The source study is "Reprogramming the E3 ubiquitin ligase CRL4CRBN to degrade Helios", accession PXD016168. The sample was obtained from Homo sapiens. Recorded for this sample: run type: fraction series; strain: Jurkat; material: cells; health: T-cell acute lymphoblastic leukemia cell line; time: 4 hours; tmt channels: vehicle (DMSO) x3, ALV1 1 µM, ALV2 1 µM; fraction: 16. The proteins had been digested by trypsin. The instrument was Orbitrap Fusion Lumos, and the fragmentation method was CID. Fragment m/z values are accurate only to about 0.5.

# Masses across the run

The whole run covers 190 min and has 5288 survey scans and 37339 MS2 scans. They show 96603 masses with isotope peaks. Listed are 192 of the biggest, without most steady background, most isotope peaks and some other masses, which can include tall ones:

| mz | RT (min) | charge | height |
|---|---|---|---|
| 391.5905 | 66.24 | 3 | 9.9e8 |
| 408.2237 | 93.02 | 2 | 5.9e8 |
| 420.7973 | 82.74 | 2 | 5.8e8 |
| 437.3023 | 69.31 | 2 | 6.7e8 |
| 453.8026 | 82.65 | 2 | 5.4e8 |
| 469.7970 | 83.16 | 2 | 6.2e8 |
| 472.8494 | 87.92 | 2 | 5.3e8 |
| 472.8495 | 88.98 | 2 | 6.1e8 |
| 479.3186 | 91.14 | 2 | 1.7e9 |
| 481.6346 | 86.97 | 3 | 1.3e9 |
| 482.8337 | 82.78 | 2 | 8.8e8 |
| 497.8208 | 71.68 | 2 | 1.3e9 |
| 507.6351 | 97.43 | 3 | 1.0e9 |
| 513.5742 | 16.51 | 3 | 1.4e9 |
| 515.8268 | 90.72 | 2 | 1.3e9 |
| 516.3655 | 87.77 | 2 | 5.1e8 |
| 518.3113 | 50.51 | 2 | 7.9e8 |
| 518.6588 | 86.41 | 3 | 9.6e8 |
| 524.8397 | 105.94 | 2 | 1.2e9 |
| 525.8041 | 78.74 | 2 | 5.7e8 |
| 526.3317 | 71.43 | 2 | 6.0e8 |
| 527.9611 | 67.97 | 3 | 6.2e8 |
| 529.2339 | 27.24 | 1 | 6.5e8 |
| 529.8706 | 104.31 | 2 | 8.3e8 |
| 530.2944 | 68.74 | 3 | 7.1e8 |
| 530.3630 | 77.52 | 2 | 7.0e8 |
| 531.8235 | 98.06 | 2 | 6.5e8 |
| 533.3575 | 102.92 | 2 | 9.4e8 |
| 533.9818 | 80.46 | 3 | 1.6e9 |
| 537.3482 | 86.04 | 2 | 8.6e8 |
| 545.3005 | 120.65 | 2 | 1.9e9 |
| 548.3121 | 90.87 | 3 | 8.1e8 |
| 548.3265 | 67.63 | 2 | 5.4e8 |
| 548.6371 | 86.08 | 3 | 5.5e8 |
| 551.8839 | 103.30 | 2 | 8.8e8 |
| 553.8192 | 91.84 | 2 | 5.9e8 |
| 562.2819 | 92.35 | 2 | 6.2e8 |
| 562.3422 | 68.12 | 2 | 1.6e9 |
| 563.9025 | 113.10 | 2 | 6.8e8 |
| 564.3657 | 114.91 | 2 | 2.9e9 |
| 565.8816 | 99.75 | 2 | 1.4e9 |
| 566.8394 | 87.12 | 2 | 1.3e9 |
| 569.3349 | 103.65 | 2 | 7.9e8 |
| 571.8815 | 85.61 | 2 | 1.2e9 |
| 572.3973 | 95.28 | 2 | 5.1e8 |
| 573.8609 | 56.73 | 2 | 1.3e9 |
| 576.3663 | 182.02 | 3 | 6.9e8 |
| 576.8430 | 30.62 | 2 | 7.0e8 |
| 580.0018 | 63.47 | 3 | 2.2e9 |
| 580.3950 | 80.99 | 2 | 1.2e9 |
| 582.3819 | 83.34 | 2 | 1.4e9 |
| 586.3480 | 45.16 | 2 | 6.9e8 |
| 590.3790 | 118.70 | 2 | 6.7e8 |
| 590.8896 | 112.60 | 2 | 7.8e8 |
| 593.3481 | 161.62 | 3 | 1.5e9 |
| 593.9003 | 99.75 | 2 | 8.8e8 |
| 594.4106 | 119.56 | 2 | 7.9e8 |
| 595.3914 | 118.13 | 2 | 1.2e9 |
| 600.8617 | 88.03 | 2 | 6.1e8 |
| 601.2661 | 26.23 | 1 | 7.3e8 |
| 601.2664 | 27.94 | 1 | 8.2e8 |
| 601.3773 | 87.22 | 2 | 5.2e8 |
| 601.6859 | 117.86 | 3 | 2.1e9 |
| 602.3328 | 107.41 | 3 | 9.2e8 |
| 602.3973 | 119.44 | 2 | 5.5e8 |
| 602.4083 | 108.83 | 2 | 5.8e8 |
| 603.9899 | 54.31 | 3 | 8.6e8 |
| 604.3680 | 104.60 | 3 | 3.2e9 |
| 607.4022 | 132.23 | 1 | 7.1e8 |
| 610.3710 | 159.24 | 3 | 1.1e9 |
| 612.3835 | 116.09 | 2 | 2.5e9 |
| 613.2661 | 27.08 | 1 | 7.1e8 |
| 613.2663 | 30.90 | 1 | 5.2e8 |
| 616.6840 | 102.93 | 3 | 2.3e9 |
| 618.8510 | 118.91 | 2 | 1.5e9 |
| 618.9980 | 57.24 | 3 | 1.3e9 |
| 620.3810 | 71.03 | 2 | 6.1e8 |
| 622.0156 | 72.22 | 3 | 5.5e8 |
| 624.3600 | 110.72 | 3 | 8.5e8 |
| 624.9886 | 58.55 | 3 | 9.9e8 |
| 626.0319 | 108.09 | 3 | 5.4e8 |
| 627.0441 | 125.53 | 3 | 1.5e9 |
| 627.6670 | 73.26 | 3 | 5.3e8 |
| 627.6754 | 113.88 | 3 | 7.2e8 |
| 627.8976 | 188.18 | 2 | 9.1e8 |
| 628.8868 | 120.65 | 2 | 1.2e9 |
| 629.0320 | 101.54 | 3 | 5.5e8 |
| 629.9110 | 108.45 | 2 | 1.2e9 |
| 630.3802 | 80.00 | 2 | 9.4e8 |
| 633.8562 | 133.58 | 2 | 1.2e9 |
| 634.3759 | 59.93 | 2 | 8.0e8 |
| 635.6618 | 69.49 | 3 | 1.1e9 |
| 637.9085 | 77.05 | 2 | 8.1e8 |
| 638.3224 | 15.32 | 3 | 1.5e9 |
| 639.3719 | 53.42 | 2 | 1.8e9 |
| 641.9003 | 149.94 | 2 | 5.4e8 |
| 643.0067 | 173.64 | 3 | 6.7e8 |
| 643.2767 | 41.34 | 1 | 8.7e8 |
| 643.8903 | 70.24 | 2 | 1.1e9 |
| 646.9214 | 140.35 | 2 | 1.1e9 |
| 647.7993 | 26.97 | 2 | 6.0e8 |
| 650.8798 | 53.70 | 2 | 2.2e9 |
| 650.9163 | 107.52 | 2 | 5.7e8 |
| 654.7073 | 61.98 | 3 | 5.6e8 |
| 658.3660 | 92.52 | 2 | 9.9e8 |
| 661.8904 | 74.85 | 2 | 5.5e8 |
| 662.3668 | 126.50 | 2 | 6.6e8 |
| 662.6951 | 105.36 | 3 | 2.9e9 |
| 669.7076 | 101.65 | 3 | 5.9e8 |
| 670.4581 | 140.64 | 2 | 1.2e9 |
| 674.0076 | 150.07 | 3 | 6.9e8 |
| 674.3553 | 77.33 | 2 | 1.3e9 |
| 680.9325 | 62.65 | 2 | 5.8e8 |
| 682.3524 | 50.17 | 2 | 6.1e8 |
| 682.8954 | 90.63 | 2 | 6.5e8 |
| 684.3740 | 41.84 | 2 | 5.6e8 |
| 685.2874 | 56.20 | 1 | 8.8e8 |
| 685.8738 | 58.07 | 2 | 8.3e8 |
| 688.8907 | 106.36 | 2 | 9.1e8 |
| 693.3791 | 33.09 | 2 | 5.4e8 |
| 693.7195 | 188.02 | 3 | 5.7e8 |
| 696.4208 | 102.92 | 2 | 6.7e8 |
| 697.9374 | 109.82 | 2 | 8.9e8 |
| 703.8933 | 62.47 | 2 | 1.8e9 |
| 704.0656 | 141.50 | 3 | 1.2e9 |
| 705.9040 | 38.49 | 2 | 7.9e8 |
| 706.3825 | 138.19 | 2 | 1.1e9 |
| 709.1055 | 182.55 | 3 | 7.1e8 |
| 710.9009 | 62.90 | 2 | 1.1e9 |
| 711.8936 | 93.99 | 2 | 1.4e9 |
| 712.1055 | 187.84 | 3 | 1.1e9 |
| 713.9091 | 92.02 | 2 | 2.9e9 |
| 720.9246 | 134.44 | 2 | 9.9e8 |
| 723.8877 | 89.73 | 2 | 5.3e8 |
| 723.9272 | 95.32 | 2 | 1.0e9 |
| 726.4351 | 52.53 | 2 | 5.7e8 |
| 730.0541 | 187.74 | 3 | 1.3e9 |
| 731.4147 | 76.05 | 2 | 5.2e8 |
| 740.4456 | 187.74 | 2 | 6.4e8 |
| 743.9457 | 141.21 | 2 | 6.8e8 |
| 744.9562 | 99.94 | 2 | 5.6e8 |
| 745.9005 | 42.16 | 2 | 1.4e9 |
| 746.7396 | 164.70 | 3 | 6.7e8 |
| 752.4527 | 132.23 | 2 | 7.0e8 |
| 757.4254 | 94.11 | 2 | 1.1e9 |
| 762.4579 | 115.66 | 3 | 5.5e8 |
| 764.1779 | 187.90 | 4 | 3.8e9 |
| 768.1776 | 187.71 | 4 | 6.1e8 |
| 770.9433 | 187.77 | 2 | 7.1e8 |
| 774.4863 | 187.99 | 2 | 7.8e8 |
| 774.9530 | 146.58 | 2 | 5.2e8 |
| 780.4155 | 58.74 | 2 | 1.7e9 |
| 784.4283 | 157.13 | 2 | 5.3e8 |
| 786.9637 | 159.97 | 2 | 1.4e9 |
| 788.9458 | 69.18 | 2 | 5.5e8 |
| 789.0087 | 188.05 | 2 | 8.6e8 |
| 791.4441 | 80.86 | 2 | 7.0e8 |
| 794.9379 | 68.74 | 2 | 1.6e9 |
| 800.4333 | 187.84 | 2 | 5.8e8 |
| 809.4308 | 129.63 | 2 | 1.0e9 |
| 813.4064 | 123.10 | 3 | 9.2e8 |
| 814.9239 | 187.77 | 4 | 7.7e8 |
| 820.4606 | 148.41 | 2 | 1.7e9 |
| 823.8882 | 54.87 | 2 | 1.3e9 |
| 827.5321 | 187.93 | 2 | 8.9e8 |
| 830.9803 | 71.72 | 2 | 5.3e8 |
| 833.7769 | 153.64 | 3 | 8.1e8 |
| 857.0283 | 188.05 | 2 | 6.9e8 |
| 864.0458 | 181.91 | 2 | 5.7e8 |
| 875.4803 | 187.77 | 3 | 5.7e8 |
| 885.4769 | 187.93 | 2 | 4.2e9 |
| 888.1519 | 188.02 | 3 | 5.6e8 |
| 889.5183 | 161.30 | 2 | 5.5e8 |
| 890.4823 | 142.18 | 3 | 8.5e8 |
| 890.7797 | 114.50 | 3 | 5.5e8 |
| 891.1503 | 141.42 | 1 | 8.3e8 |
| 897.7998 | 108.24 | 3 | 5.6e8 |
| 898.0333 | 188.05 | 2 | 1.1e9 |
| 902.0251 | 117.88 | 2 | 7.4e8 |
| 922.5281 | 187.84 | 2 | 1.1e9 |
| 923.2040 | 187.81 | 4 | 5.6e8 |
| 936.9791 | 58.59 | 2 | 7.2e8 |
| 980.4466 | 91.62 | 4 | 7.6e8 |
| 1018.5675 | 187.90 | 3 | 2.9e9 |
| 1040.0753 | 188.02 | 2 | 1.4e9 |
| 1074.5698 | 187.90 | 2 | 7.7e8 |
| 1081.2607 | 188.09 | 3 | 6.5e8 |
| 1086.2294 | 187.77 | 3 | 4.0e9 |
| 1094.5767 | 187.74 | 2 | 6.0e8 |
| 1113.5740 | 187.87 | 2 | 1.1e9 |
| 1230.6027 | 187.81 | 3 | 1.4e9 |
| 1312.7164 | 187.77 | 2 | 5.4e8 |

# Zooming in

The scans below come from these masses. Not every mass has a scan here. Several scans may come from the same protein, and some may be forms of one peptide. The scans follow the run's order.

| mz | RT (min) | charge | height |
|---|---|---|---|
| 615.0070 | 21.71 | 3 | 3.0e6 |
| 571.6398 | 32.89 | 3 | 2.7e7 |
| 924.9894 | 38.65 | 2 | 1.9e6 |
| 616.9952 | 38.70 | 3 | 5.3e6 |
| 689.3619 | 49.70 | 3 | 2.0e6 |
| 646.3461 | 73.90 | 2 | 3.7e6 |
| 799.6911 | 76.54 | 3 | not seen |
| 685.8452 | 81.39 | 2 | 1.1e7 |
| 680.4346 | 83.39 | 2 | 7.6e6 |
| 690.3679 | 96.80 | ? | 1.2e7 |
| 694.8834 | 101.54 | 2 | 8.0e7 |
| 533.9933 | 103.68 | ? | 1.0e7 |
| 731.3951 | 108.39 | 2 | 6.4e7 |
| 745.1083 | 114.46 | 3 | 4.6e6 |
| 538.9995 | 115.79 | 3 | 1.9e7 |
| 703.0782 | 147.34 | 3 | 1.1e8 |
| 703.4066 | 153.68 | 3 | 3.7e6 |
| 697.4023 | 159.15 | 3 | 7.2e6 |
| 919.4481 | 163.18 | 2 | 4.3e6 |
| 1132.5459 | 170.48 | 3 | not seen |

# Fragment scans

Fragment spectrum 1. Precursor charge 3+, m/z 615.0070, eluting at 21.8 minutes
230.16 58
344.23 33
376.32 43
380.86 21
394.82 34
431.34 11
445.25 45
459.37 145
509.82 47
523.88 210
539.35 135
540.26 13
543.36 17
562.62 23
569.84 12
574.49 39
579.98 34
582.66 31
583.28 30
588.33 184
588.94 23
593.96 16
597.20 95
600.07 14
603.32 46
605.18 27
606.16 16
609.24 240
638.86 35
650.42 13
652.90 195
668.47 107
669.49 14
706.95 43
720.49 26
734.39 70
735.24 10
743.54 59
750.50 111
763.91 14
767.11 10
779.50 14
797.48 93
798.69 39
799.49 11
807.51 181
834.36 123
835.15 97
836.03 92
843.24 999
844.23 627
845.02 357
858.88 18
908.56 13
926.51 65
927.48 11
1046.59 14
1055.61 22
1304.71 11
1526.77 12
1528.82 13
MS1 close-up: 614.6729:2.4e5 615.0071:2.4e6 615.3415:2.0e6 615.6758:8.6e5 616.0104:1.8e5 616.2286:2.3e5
Peak identities: 344.23: b1, 376.32: y1, 394.82: b3(2+), 459.37: b4(2+), 523.88: b5(2+), 539.35: y2, 540.26: y2 M+1, 588.33: b6(2+), 609.24: parent-H2O(3+), 652.90: b7(2+), 668.47: y3, 669.49: y3 M+1, 706.95: y7(2+), 734.39: b8(2+), 750.50: y8(2+), 797.48: y4, 926.51: y5, 927.48: y5 M+1, 1046.59: b5, 1055.61: y6, 1304.71: b7
First choice: [TMT6plex]-NSK[TMT6plex]EEEEYK[TMT6plex] [near certain, 99%]
Protein: Formin-binding protein 1 (FNBP1, Q96RU3)

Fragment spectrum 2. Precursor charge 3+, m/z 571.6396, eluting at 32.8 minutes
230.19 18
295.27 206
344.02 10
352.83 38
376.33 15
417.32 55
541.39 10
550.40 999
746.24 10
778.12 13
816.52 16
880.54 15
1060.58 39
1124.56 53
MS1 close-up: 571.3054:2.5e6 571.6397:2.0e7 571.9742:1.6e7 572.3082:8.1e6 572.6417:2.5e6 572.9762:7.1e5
Peak identities: 295.27: y3(2+), 352.83: y4(2+), 376.33: y1, 417.32: y5(2+), 880.54: b5, 1124.56: b7
First choice: [TMT6plex]-M[Oxidation]VQFEEN[Deamidated]GRK[TMT6plex] [very likely, 90%]
Protein: T-complex protein 1 subunit gamma (CCT3, P49368)

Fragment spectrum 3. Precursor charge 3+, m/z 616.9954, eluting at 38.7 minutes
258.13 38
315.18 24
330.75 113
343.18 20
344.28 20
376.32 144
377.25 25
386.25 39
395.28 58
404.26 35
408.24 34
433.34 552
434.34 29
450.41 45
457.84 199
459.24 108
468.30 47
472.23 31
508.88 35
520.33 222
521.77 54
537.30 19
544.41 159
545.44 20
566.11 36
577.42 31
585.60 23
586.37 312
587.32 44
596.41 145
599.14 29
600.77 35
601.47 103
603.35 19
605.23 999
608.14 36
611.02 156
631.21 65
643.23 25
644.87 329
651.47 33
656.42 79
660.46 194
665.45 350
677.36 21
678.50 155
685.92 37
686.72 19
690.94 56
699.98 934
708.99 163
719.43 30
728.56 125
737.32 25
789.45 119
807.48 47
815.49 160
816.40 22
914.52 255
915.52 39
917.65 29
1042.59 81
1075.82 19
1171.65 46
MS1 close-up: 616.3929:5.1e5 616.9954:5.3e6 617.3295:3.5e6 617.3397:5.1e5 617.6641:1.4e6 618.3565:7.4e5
Peak identities: 376.32: y1, 377.25: y1 M+1, 404.26: y6(2+), 433.34: y2, 434.34: y2 M+1, 457.84: b7(2+), 459.24: y7-H2O(2+), 468.30: y7(2+), 472.23: b3, 520.33: y3, 521.77: b8(2+), 577.42: b9-H2O(2+), 586.37: b9(2+), 611.02: parent-H2O(3+), 656.42: b11-H2O(2+), 660.46: y5-H2O, 665.45: b11(2+), 678.50: y5, 699.98: b12-H2O(2+), 708.99: b12(2+), 728.56: b13-H2O(2+), 737.32: b13(2+), 789.45: y6-H2O, 807.48: y6, 815.49: b6, 816.40: b6 M+1, 914.52: b7, 915.52: b7 M+1, 1042.59: b8, 1171.65: b9
First choice: [TMT6plex]-NGADIDVQEGTSGK[TMT6plex] [near certain, 99%]
Protein: NF-kappa-B inhibitor epsilon (NFKBIE, O00221)

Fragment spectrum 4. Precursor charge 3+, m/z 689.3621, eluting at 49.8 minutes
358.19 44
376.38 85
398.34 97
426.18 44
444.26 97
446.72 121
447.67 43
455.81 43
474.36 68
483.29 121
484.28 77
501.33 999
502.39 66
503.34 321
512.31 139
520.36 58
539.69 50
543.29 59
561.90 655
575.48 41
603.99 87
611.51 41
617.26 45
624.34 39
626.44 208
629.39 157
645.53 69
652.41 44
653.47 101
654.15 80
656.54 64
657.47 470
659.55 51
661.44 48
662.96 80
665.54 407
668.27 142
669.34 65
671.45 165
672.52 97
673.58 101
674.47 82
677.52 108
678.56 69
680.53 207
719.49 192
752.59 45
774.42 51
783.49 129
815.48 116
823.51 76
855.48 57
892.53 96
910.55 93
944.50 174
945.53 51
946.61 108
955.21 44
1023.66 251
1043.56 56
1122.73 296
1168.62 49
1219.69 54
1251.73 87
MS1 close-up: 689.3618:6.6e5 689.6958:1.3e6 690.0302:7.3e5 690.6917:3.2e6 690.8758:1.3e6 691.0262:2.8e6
Peak identities: 398.34: b2, 483.29: y4-H2O, 501.33: y4, 502.39: y4 M+1, 503.34: b8-H2O(2+), 512.31: b8(2+), 561.90: b9(2+), 624.34: b4, 626.44: b10(2+), 629.39: y5, 719.49: b12(2+), 752.59: b5, 774.42: b13-H2O(2+), 783.49: b13(2+), 815.48: y7, 823.51: b6, 892.53: b7-H2O, 910.55: b7, 944.50: y8, 945.53: y8 M+1, 946.61: b16(2+), 1023.66: b8, 1043.56: y9, 1122.73: b9, 1251.73: b10
First choice: [TMT6plex]-PAPEQASLVEEGQPQTR [near certain, 99%]
Protein: Plakophilin-4 (PKP4, Q99569)

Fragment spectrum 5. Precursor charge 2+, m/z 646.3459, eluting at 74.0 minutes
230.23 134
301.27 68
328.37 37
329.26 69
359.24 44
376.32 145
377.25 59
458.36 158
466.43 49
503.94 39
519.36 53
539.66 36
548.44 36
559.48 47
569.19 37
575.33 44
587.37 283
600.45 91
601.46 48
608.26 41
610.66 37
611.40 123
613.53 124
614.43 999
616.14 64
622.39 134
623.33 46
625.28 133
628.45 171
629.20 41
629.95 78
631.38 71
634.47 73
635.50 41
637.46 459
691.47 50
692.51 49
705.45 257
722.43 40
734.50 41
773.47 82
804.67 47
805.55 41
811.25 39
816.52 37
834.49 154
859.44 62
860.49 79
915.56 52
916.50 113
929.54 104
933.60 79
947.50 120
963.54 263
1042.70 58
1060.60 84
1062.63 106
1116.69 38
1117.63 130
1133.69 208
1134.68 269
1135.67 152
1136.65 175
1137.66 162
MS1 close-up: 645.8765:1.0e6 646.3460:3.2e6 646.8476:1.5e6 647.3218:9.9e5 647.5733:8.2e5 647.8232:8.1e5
Peak identities: 301.27: a1, 329.26: b1, 458.36: b2, 519.36: y5, 559.48: a3, 587.37: b3, 637.46: parent-H2O(2+), 705.45: y6, 773.47: b4, 816.52: y7-H2O, 834.49: y7, 860.49: b5, 929.54: b6-H2O, 947.50: b6, 963.54: y8, 1042.70: b7-H2O, 1060.60: b7, 1117.63: b8
First choice: [TMT6plex]-VEEWSSLGR [near certain, 99%]
Protein: Paired box protein Pax-9 (PAX9, P55771)

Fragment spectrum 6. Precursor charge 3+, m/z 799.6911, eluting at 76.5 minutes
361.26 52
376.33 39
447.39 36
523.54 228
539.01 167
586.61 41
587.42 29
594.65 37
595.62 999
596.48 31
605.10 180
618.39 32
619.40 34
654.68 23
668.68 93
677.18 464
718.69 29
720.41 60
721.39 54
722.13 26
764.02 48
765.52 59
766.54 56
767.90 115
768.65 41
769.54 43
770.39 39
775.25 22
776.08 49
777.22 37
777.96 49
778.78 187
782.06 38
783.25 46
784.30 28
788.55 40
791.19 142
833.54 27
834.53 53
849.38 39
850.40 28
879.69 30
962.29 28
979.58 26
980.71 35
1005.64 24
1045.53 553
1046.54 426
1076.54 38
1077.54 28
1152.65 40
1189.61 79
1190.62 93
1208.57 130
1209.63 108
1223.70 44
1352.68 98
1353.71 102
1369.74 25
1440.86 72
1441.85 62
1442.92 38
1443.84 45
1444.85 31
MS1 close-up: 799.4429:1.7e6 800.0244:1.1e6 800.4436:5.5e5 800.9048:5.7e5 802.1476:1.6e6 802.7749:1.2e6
Peak identities: 523.54: y9(2+), 539.01: b7(2+), 595.62: b8(2+) or y10-H2O(2+), 605.10: y10(2+), 618.39: b3, 677.18: b9(2+), 720.41: y6, 834.53: b5, 849.38: y7, 850.40: y7 M+1, 1045.53: y9, 1046.54: y9 M+1, 1076.54: b7, 1077.54: b7 M+1, 1189.61: b8, 1190.62: y10-H2O, 1208.57: y10, 1209.63: y10 M+1, 1352.68: b9, 1353.71: b9 M+1
First choice: [TMT6plex]-MPC[Carbamidomethyl]SEQNLYPVEDEN[Deamidated]GER [very likely, 90%]
Protein: Poly(ADP-ribose) glycohydrolase (PARG, Q86W56)

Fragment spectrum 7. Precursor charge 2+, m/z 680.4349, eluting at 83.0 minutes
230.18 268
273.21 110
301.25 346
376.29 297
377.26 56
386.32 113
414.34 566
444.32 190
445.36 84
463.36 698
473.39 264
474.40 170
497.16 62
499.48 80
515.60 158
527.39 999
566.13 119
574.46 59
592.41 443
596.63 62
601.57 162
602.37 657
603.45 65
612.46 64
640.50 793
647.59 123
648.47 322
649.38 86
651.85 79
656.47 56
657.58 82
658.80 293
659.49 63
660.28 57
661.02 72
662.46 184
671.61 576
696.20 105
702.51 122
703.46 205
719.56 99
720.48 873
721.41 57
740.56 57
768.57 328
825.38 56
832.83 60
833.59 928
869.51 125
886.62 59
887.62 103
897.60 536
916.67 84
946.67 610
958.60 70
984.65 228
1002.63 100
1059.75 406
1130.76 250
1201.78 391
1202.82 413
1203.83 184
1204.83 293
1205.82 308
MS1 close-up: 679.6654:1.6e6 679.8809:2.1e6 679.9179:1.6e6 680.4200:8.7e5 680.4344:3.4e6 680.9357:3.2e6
Peak identities: 273.21: a1, 301.25: b1, 376.29: y1, 377.26: y1 M+1, 386.32: a2, 414.34: b2, 463.36: y2, 499.48: a3, 527.39: b3, 574.46: y3-H2O, 592.41: y3, 612.46: a4, 640.50: b4, 671.61: parent-H2O(2+), 702.51: y4-H2O, 703.46: y4-NH3, 720.48: y4, 721.41: y4 M+1, 740.56: a5, 768.57: b5, 833.59: y5, 897.60: b6, 946.67: y6, 984.65: b7, 1059.75: y7
First choice: [TMT6plex]-ALLIQESK[TMT6plex] [near certain, 99%]
Protein: E3 ubiquitin-protein ligase UBR3 (UBR3, Q6ZT12)

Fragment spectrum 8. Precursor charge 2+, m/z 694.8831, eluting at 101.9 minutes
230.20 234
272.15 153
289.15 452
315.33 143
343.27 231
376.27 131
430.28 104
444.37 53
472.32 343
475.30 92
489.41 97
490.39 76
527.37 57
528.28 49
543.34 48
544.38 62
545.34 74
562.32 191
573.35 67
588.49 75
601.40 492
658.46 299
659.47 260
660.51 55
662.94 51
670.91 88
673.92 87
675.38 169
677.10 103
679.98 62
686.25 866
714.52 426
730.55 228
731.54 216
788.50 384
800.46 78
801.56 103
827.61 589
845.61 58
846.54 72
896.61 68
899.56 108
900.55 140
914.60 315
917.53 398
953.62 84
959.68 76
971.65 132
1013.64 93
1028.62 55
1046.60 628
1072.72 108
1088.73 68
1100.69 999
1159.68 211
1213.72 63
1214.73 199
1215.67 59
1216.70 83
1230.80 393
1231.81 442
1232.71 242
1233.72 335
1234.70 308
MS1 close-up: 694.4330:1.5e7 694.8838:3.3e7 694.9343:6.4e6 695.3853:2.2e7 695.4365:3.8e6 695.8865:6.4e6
Peak identities: 272.15: y2-NH3, 289.15: y2, 315.33: a1, 343.27: b1, 444.37: a2, 472.32: b2, 475.30: y4, 544.38: y5-H2O, 545.34: y5-NH3, 562.32: y5, 573.35: a3, 601.40: b3, 658.46: y6-NH3, 675.38: y6, 686.25: parent-H2O(2+), 714.52: b4, 788.50: y7, 827.61: b5, 896.61: b6-H2O, 899.56: y8-H2O, 900.55: y8-NH3, 914.60: b6, 917.53: y8, 953.62: b7-H2O, 971.65: b7, 1028.62: y9-H2O, 1046.60: y9, 1100.69: b8, 1214.73: b9, 1215.67: b9 M+1
First choice: [TMT6plex]-IEELLSGENR [near certain, 99%]
Protein: Probable ATP-dependent RNA helicase DDX56 (DDX56, Q9NY93)

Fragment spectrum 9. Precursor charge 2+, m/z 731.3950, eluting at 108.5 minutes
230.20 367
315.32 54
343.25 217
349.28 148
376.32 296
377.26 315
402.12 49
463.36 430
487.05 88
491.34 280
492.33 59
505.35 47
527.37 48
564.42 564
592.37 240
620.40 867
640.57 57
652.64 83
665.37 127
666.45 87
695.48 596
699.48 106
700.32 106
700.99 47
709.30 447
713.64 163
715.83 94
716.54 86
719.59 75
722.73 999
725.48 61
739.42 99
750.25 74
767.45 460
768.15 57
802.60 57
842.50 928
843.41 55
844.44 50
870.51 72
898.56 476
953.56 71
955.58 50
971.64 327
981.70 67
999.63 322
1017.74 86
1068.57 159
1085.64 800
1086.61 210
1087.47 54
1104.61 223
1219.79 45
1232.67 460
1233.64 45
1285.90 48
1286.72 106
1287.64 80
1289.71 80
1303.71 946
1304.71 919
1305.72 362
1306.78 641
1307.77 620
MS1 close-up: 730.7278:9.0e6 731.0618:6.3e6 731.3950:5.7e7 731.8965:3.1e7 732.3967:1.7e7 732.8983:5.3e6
Peak identities: 349.28: a1, 376.32: y1, 377.26: b1, 463.36: y2 or a2, 491.34: b2, 492.33: b2 M+1, 564.42: y3, 592.37: a3, 620.40: b3, 695.48: y4, 722.73: parent-H2O(2+), 739.42: a4, 767.45: b4, 842.50: y5, 843.41: y5 M+1, 870.51: a5, 898.56: b5, 953.56: y6-H2O, 971.64: y6, 999.63: b6, 1068.57: b7-H2O or y7-NH3, 1085.64: y7, 1086.61: b7, 1087.47: b7 M+1
First choice: [TMT6plex]-FNEFMTSK[TMT6plex] [near certain, 99%]
Protein: Formin-binding protein 1 (FNBP1, Q96RU3)

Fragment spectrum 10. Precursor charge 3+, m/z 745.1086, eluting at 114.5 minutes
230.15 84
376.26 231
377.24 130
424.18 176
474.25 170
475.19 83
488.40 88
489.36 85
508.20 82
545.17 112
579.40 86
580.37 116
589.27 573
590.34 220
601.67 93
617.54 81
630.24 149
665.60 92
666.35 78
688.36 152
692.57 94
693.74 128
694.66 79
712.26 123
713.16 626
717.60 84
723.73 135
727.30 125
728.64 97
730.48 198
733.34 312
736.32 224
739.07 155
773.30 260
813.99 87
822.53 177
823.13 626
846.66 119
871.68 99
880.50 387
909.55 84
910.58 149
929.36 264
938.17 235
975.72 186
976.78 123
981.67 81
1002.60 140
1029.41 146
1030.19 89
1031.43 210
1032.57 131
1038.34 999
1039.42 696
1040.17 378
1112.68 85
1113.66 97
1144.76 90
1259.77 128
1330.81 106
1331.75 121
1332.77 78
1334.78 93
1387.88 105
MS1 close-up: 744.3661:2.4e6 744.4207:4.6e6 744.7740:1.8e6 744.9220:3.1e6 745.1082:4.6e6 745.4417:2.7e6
Peak identities: 376.26: y1, 474.25: b2, 589.27: b3, 590.34: b3 M+1, 601.67: y6(2+), 630.24: y7(2+), 665.60: y8(2+), 688.36: b4, 693.74: b12(2+) or y9(2+), 727.30: b5-H2O, 733.34: y2, 739.07: parent-H2O(3+), 773.30: y11(2+), 822.53: y12(2+), 846.66: y3, 880.50: y13(2+), 975.72: y4, 976.78: y4 M+1, 1031.43: b9, 1032.57: b9 M+1
First choice: [TMT6plex]-EDDVGTGAGLLEIK[TMT6plex]K[TMT6plex] via the M+1 peak [near certain, 99%]
Protein: T-complex protein 1 subunit gamma (CCT3, P49368)

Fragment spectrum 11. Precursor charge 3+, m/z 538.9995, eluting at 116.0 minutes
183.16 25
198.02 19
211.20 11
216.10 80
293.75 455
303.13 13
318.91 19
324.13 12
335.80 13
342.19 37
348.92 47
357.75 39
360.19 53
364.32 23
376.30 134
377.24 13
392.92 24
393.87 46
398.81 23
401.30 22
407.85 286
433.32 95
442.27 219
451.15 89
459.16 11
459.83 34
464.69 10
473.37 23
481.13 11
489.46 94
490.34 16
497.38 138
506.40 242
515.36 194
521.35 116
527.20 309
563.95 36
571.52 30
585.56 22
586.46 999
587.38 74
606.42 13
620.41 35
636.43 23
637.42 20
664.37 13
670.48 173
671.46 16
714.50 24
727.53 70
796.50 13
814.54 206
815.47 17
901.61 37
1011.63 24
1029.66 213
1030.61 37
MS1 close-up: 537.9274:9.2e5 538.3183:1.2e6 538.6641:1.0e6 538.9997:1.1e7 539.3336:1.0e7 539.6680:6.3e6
Peak identities: 293.75: y3(2+), 357.75: y4(2+), 364.32: b5(2+), 376.30: y1, 377.24: y1 M+1, 398.81: b6-H2O(2+), 401.30: y5(2+), 407.85: b6(2+), 442.27: b7-H2O(2+), 451.15: b7(2+), 473.37: y7(2+), 489.46: y2, 490.34: y2 M+1, 506.40: b8-H2O(2+), 515.36: b8(2+), 563.95: b9(2+), 571.52: b3, 586.46: y3, 587.38: y3 M+1, 620.41: b10(2+), 670.48: b4, 671.46: b4 M+1, 714.50: y4, 727.53: b5, 814.54: b6, 815.47: b6 M+1, 901.61: b7, 1011.63: b8-H2O, 1029.66: b8, 1030.61: b8 M+1
First choice: [TMT6plex]-LDLVGSSQPIK[TMT6plex] [near certain, 99%]
Protein: Ubiquitin carboxyl-terminal hydrolase 24 (USP24, Q9UPU5)

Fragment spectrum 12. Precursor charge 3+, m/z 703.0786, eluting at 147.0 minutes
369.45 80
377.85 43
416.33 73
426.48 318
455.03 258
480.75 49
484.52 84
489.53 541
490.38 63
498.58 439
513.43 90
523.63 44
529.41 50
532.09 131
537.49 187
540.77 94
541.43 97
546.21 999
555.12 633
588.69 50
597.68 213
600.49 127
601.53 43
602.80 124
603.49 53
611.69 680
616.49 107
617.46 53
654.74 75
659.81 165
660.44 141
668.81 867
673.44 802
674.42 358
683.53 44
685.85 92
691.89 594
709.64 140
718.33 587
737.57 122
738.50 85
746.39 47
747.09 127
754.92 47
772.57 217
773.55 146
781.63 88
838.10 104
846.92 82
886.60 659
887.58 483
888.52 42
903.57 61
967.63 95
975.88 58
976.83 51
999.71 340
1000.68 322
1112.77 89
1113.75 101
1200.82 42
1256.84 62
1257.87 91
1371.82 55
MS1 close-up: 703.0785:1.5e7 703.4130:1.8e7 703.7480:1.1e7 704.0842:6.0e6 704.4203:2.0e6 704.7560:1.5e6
Peak identities: 369.45: b5(2+), 416.33: y3, 426.48: b6(2+), 455.03: b7(2+), 498.58: b8(2+), 513.43: b3, 529.41: y4, 555.12: b9(2+), 600.49: b4 or y11(2+), 611.69: b10(2+), 616.49: y5, 617.46: y5 M+1, 668.81: b11(2+), 673.44: y6, 674.42: y6 M+1, 685.85: y13(2+), 718.33: b12(2+), 737.57: b5, 772.57: y7, 846.92: b15(2+), 886.60: y8, 887.58: y8 M+1, 999.71: y9, 1112.77: y10, 1256.84: y12
First choice: [TMT6plex]-ALVSHNGSLINVGSLLQR [near certain, 99%]
Protein: Cell cycle and apoptosis regulator protein 2 (CCAR2, Q8N163)

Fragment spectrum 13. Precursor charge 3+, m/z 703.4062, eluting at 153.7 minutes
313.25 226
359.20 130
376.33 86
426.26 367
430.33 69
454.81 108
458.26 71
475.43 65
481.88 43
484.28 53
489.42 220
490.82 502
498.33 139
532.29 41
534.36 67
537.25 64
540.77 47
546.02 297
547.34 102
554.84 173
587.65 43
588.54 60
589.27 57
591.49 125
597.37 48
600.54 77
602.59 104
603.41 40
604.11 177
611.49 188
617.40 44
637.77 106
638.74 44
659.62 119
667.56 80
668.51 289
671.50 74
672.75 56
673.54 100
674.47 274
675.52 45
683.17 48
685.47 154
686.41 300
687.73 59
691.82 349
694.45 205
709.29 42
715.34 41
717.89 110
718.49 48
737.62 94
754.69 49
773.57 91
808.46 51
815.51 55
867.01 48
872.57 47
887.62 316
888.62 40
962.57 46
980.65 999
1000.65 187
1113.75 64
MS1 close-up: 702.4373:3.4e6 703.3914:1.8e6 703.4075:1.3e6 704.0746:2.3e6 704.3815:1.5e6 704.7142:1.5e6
Relative to scan 12, this peptide measures about 0.98 Da heavier. Recurring here: scan 12's b6(2+), b7(2+), b9(2+), b10(2+), b11(2+) and b12(2+).
Peak identities: 426.26: b6(2+), 454.81: b7(2+), 546.02: b9-H2O(2+), 554.84: b9(2+), 600.54: b4, 602.59: b10-H2O(2+), 611.49: b10(2+), 617.40: y5, 659.62: b11-H2O(2+), 668.51: b11(2+), 674.47: y6, 675.52: y6 M+1, 686.41: y13(2+), 717.89: b12(2+), 737.62: b5 or b13-H2O(2+), 773.57: y7, 887.62: y8, 888.62: y8 M+1, 1000.65: y9, 1113.75: y10
First choice: [TMT6plex]-ALVSHNGSLINVGSLLQ[Deamidated]R [very likely, 90%]
Protein: Cell cycle and apoptosis regulator protein 2 (CCAR2, Q8N163)

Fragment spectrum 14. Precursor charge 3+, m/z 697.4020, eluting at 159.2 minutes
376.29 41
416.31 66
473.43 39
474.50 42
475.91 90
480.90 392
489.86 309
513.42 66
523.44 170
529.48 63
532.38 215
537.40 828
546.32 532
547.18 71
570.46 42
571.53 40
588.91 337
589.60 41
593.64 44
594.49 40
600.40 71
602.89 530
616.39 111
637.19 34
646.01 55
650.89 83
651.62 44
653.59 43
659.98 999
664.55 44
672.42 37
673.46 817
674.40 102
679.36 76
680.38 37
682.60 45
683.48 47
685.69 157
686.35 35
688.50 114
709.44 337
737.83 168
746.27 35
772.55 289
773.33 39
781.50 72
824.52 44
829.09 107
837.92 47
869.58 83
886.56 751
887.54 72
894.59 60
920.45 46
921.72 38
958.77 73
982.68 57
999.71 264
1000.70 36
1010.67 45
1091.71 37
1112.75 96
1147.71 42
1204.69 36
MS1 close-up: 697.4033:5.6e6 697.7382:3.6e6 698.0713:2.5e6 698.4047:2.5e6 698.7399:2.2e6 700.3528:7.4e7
Relative to scan 12, the neutral mass is about 17.03 Da lighter. Shared peaks include that scan's y3, y4, y5, y6, y7, y8, y9 and y10. Moved by the same mass, divided by the ion's charge: that scan's b8(2+) to 489.86, b9(2+) to 546.32, b10(2+) to 602.89, b11(2+) to 659.98, b12(2+) to 709.44.
Peak identities: 416.31: y3, 489.86: b8(2+), 513.42: b3, 529.48: y4, 537.40: b9-H2O(2+), 546.32: b9(2+), 602.89: b10(2+), 616.39: y5, 650.89: b11-H2O(2+), 659.98: b11(2+), 673.46: y6, 674.40: y6 M+1, 709.44: b12(2+), 737.83: b13(2+), 772.55: y7, 781.50: b14(2+), 829.09: b15-H2O(2+), 869.58: y8-NH3, 886.56: y8, 887.54: y8 M+1, 894.59: b16(2+), 958.77: b17(2+), 982.68: y9-NH3, 999.71: y9, 1000.70: y9 M+1, 1091.71: b9, 1112.75: y10, 1204.69: b10
First choice: [TMT6plex]-ALVSHN[Ammonia-loss]GSLINVGSLLQR [likely, 65%]; alternatively anything else [long shot, 35%]
Protein: Cell cycle and apoptosis regulator protein 2 (CCAR2, Q8N163), if the peptide is right

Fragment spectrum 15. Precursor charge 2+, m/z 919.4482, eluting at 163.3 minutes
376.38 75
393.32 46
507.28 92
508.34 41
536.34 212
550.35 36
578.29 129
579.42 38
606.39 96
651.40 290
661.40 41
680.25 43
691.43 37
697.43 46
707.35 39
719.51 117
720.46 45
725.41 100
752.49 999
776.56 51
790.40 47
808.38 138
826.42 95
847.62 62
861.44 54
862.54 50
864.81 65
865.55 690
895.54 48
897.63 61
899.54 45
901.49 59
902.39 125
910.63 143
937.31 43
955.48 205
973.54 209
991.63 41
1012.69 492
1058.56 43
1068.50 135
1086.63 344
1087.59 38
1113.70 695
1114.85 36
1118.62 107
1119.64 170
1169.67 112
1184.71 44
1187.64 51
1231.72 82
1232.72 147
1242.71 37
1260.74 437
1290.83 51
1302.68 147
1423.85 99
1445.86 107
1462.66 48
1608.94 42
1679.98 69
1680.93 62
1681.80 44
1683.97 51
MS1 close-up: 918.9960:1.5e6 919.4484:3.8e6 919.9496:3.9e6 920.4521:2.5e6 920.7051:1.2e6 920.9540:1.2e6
Peak identities: 376.38: y1, 536.34: y2, 550.35: a5, 578.29: b5, 579.42: b5 M+1, 651.40: y3, 697.43: a6, 707.35: b6-H2O, 725.41: b6, 752.49: y4, 808.38: b7-H2O, 826.42: b7, 847.62: y5-H2O, 865.55: y5, 910.63: parent-H2O(2+), 955.48: b8-H2O, 973.54: b8, 1012.69: y6, 1058.56: a9, 1068.50: b9-H2O, 1086.63: b9, 1087.59: b9 M+1, 1113.70: y7, 1114.85: y7 M+1, 1169.67: b10-H2O, 1187.64: b10, 1242.71: y8-H2O, 1260.74: y8, 1302.68: b11, 1423.85: y9, 1462.66: b12
First choice: IGDEYFTFITDC[Carbamidomethyl]K[TMT6plex] [near certain, 99%]
Protein: T-complex protein 1 subunit gamma (CCT3, P49368)

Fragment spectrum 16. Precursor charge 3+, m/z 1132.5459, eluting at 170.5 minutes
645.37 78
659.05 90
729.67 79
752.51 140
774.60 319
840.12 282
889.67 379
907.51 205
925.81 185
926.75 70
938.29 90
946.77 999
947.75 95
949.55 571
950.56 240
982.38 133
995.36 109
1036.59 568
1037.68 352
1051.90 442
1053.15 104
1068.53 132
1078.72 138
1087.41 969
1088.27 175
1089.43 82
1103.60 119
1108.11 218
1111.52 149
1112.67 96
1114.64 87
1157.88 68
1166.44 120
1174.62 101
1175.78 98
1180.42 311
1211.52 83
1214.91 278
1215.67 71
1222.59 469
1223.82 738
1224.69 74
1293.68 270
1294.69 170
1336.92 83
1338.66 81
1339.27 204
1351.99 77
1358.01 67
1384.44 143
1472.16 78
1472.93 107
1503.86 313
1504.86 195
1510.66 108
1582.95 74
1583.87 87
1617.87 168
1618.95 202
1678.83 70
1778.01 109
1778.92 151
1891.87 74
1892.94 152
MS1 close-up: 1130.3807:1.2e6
Peak identities: 659.05: b9(2+), 752.51: y11(2+), 774.60: b11(2+), 840.12: b12(2+), 889.67: b13(2+), 946.77: b14(2+), 949.55: y6, 950.56: y6 M+1, 995.36: b15(2+), 1036.59: y7, 1037.68: y7 M+1, 1051.90: b16(2+), 1087.41: b17(2+), 1180.42: b18(2+), 1222.59: y8, 1223.82: b19(2+), 1293.68: y9, 1294.69: y9 M+1, 1336.92: b21(2+), 1503.86: y11, 1504.86: y11 M+1, 1510.66: b24(2+), 1617.87: y12, 1618.95: y12 M+1, 1678.83: b12, 1778.01: b13, 1891.87: b14
First choice: [TMT6plex]-LYHEEGTQEC[Carbamidomethyl]AMVNPIAWSPESMEK[TMT6plex] via the M+1 peak [likely, 65%]; alternatively [TMT6plex]-LYHEEGTQEC[Carbamidomethyl]AMVN[Deamidated]PIAWSPESMEK[TMT6plex] [long shot, 25%]; alternatively [TMT6plex]-LYHEEGTQ[Deamidated]EC[Carbamidomethyl]AMVNPIAWSPESMEK[TMT6plex] [long shot, 5%]
Protein: E3 ubiquitin-protein ligase UBR3 (UBR3, Q6ZT12)

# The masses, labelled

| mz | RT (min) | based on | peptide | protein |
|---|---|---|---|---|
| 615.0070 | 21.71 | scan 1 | [TMT6plex]-NSK[TMT6plex]EEEEYK[TMT6plex] | FNBP1 |
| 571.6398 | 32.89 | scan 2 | [TMT6plex]-M[Oxidation]VQFEEN[Deamidated]GRK[TMT6plex] | CCT3 |
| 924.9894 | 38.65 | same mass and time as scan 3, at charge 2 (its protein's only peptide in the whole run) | [TMT6plex]-NGADIDVQEGTSGK[TMT6plex] | NFKBIE (rests on one peptide) |
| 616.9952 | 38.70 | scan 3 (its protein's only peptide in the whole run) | [TMT6plex]-NGADIDVQEGTSGK[TMT6plex] | NFKBIE (rests on one peptide) |
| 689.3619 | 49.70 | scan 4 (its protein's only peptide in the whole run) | [TMT6plex]-PAPEQASLVEEGQPQTR | PKP4 (rests on one peptide) |
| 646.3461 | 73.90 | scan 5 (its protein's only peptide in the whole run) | [TMT6plex]-VEEWSSLGR | PAX9 (rests on one peptide) |
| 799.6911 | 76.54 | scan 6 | [TMT6plex]-MPC[Carbamidomethyl]SEQNLYPVEDEN[Deamidated]GER | PARG |
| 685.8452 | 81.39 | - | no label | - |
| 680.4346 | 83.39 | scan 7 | [TMT6plex]-ALLIQESK[TMT6plex] | UBR3 |
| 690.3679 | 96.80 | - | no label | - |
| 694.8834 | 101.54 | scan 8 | [TMT6plex]-IEELLSGENR | DDX56 |
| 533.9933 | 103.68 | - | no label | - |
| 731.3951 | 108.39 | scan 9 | [TMT6plex]-FNEFMTSK[TMT6plex] | FNBP1 |
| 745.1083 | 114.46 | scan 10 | [TMT6plex]-EDDVGTGAGLLEIK[TMT6plex]K[TMT6plex] via the M+1 peak | CCT3 |
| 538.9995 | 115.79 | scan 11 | [TMT6plex]-LDLVGSSQPIK[TMT6plex] | USP24 |
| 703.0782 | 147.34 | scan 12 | [TMT6plex]-ALVSHNGSLINVGSLLQR | CCAR2 |
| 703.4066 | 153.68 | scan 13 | [TMT6plex]-ALVSHNGSLINVGSLLQ[Deamidated]R | CCAR2 |
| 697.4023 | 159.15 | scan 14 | [TMT6plex]-ALVSHN[Ammonia-loss]GSLINVGSLLQR (uncertain) | CCAR2, if the peptide is right |
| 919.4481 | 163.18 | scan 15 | IGDEYFTFITDC[Carbamidomethyl]K[TMT6plex] | CCT3 |
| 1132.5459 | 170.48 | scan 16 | [TMT6plex]-LYHEEGTQEC[Carbamidomethyl]AMVNPIAWSPESMEK[TMT6plex] via the M+1 peak (uncertain) | UBR3 |

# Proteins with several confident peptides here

- Scans 1 and 9: 2 peptides of Formin-binding protein 1 (FNBP1, Q96RU3). These scans cover residues 58-66 and 371-378 of its 617 residues.
- Scans 2, 10 and 15: 3 peptides of T-complex protein 1 subunit gamma (CCT3, P49368). These scans cover residues 182-191 and 340-367 of its 545 residues.
- Scans 7 and 16: 2 peptides of E3 ubiquitin-protein ligase UBR3 (UBR3, Q6ZT12). These scans cover residues 1620-1644 and 1734-1741 of its 1888 residues.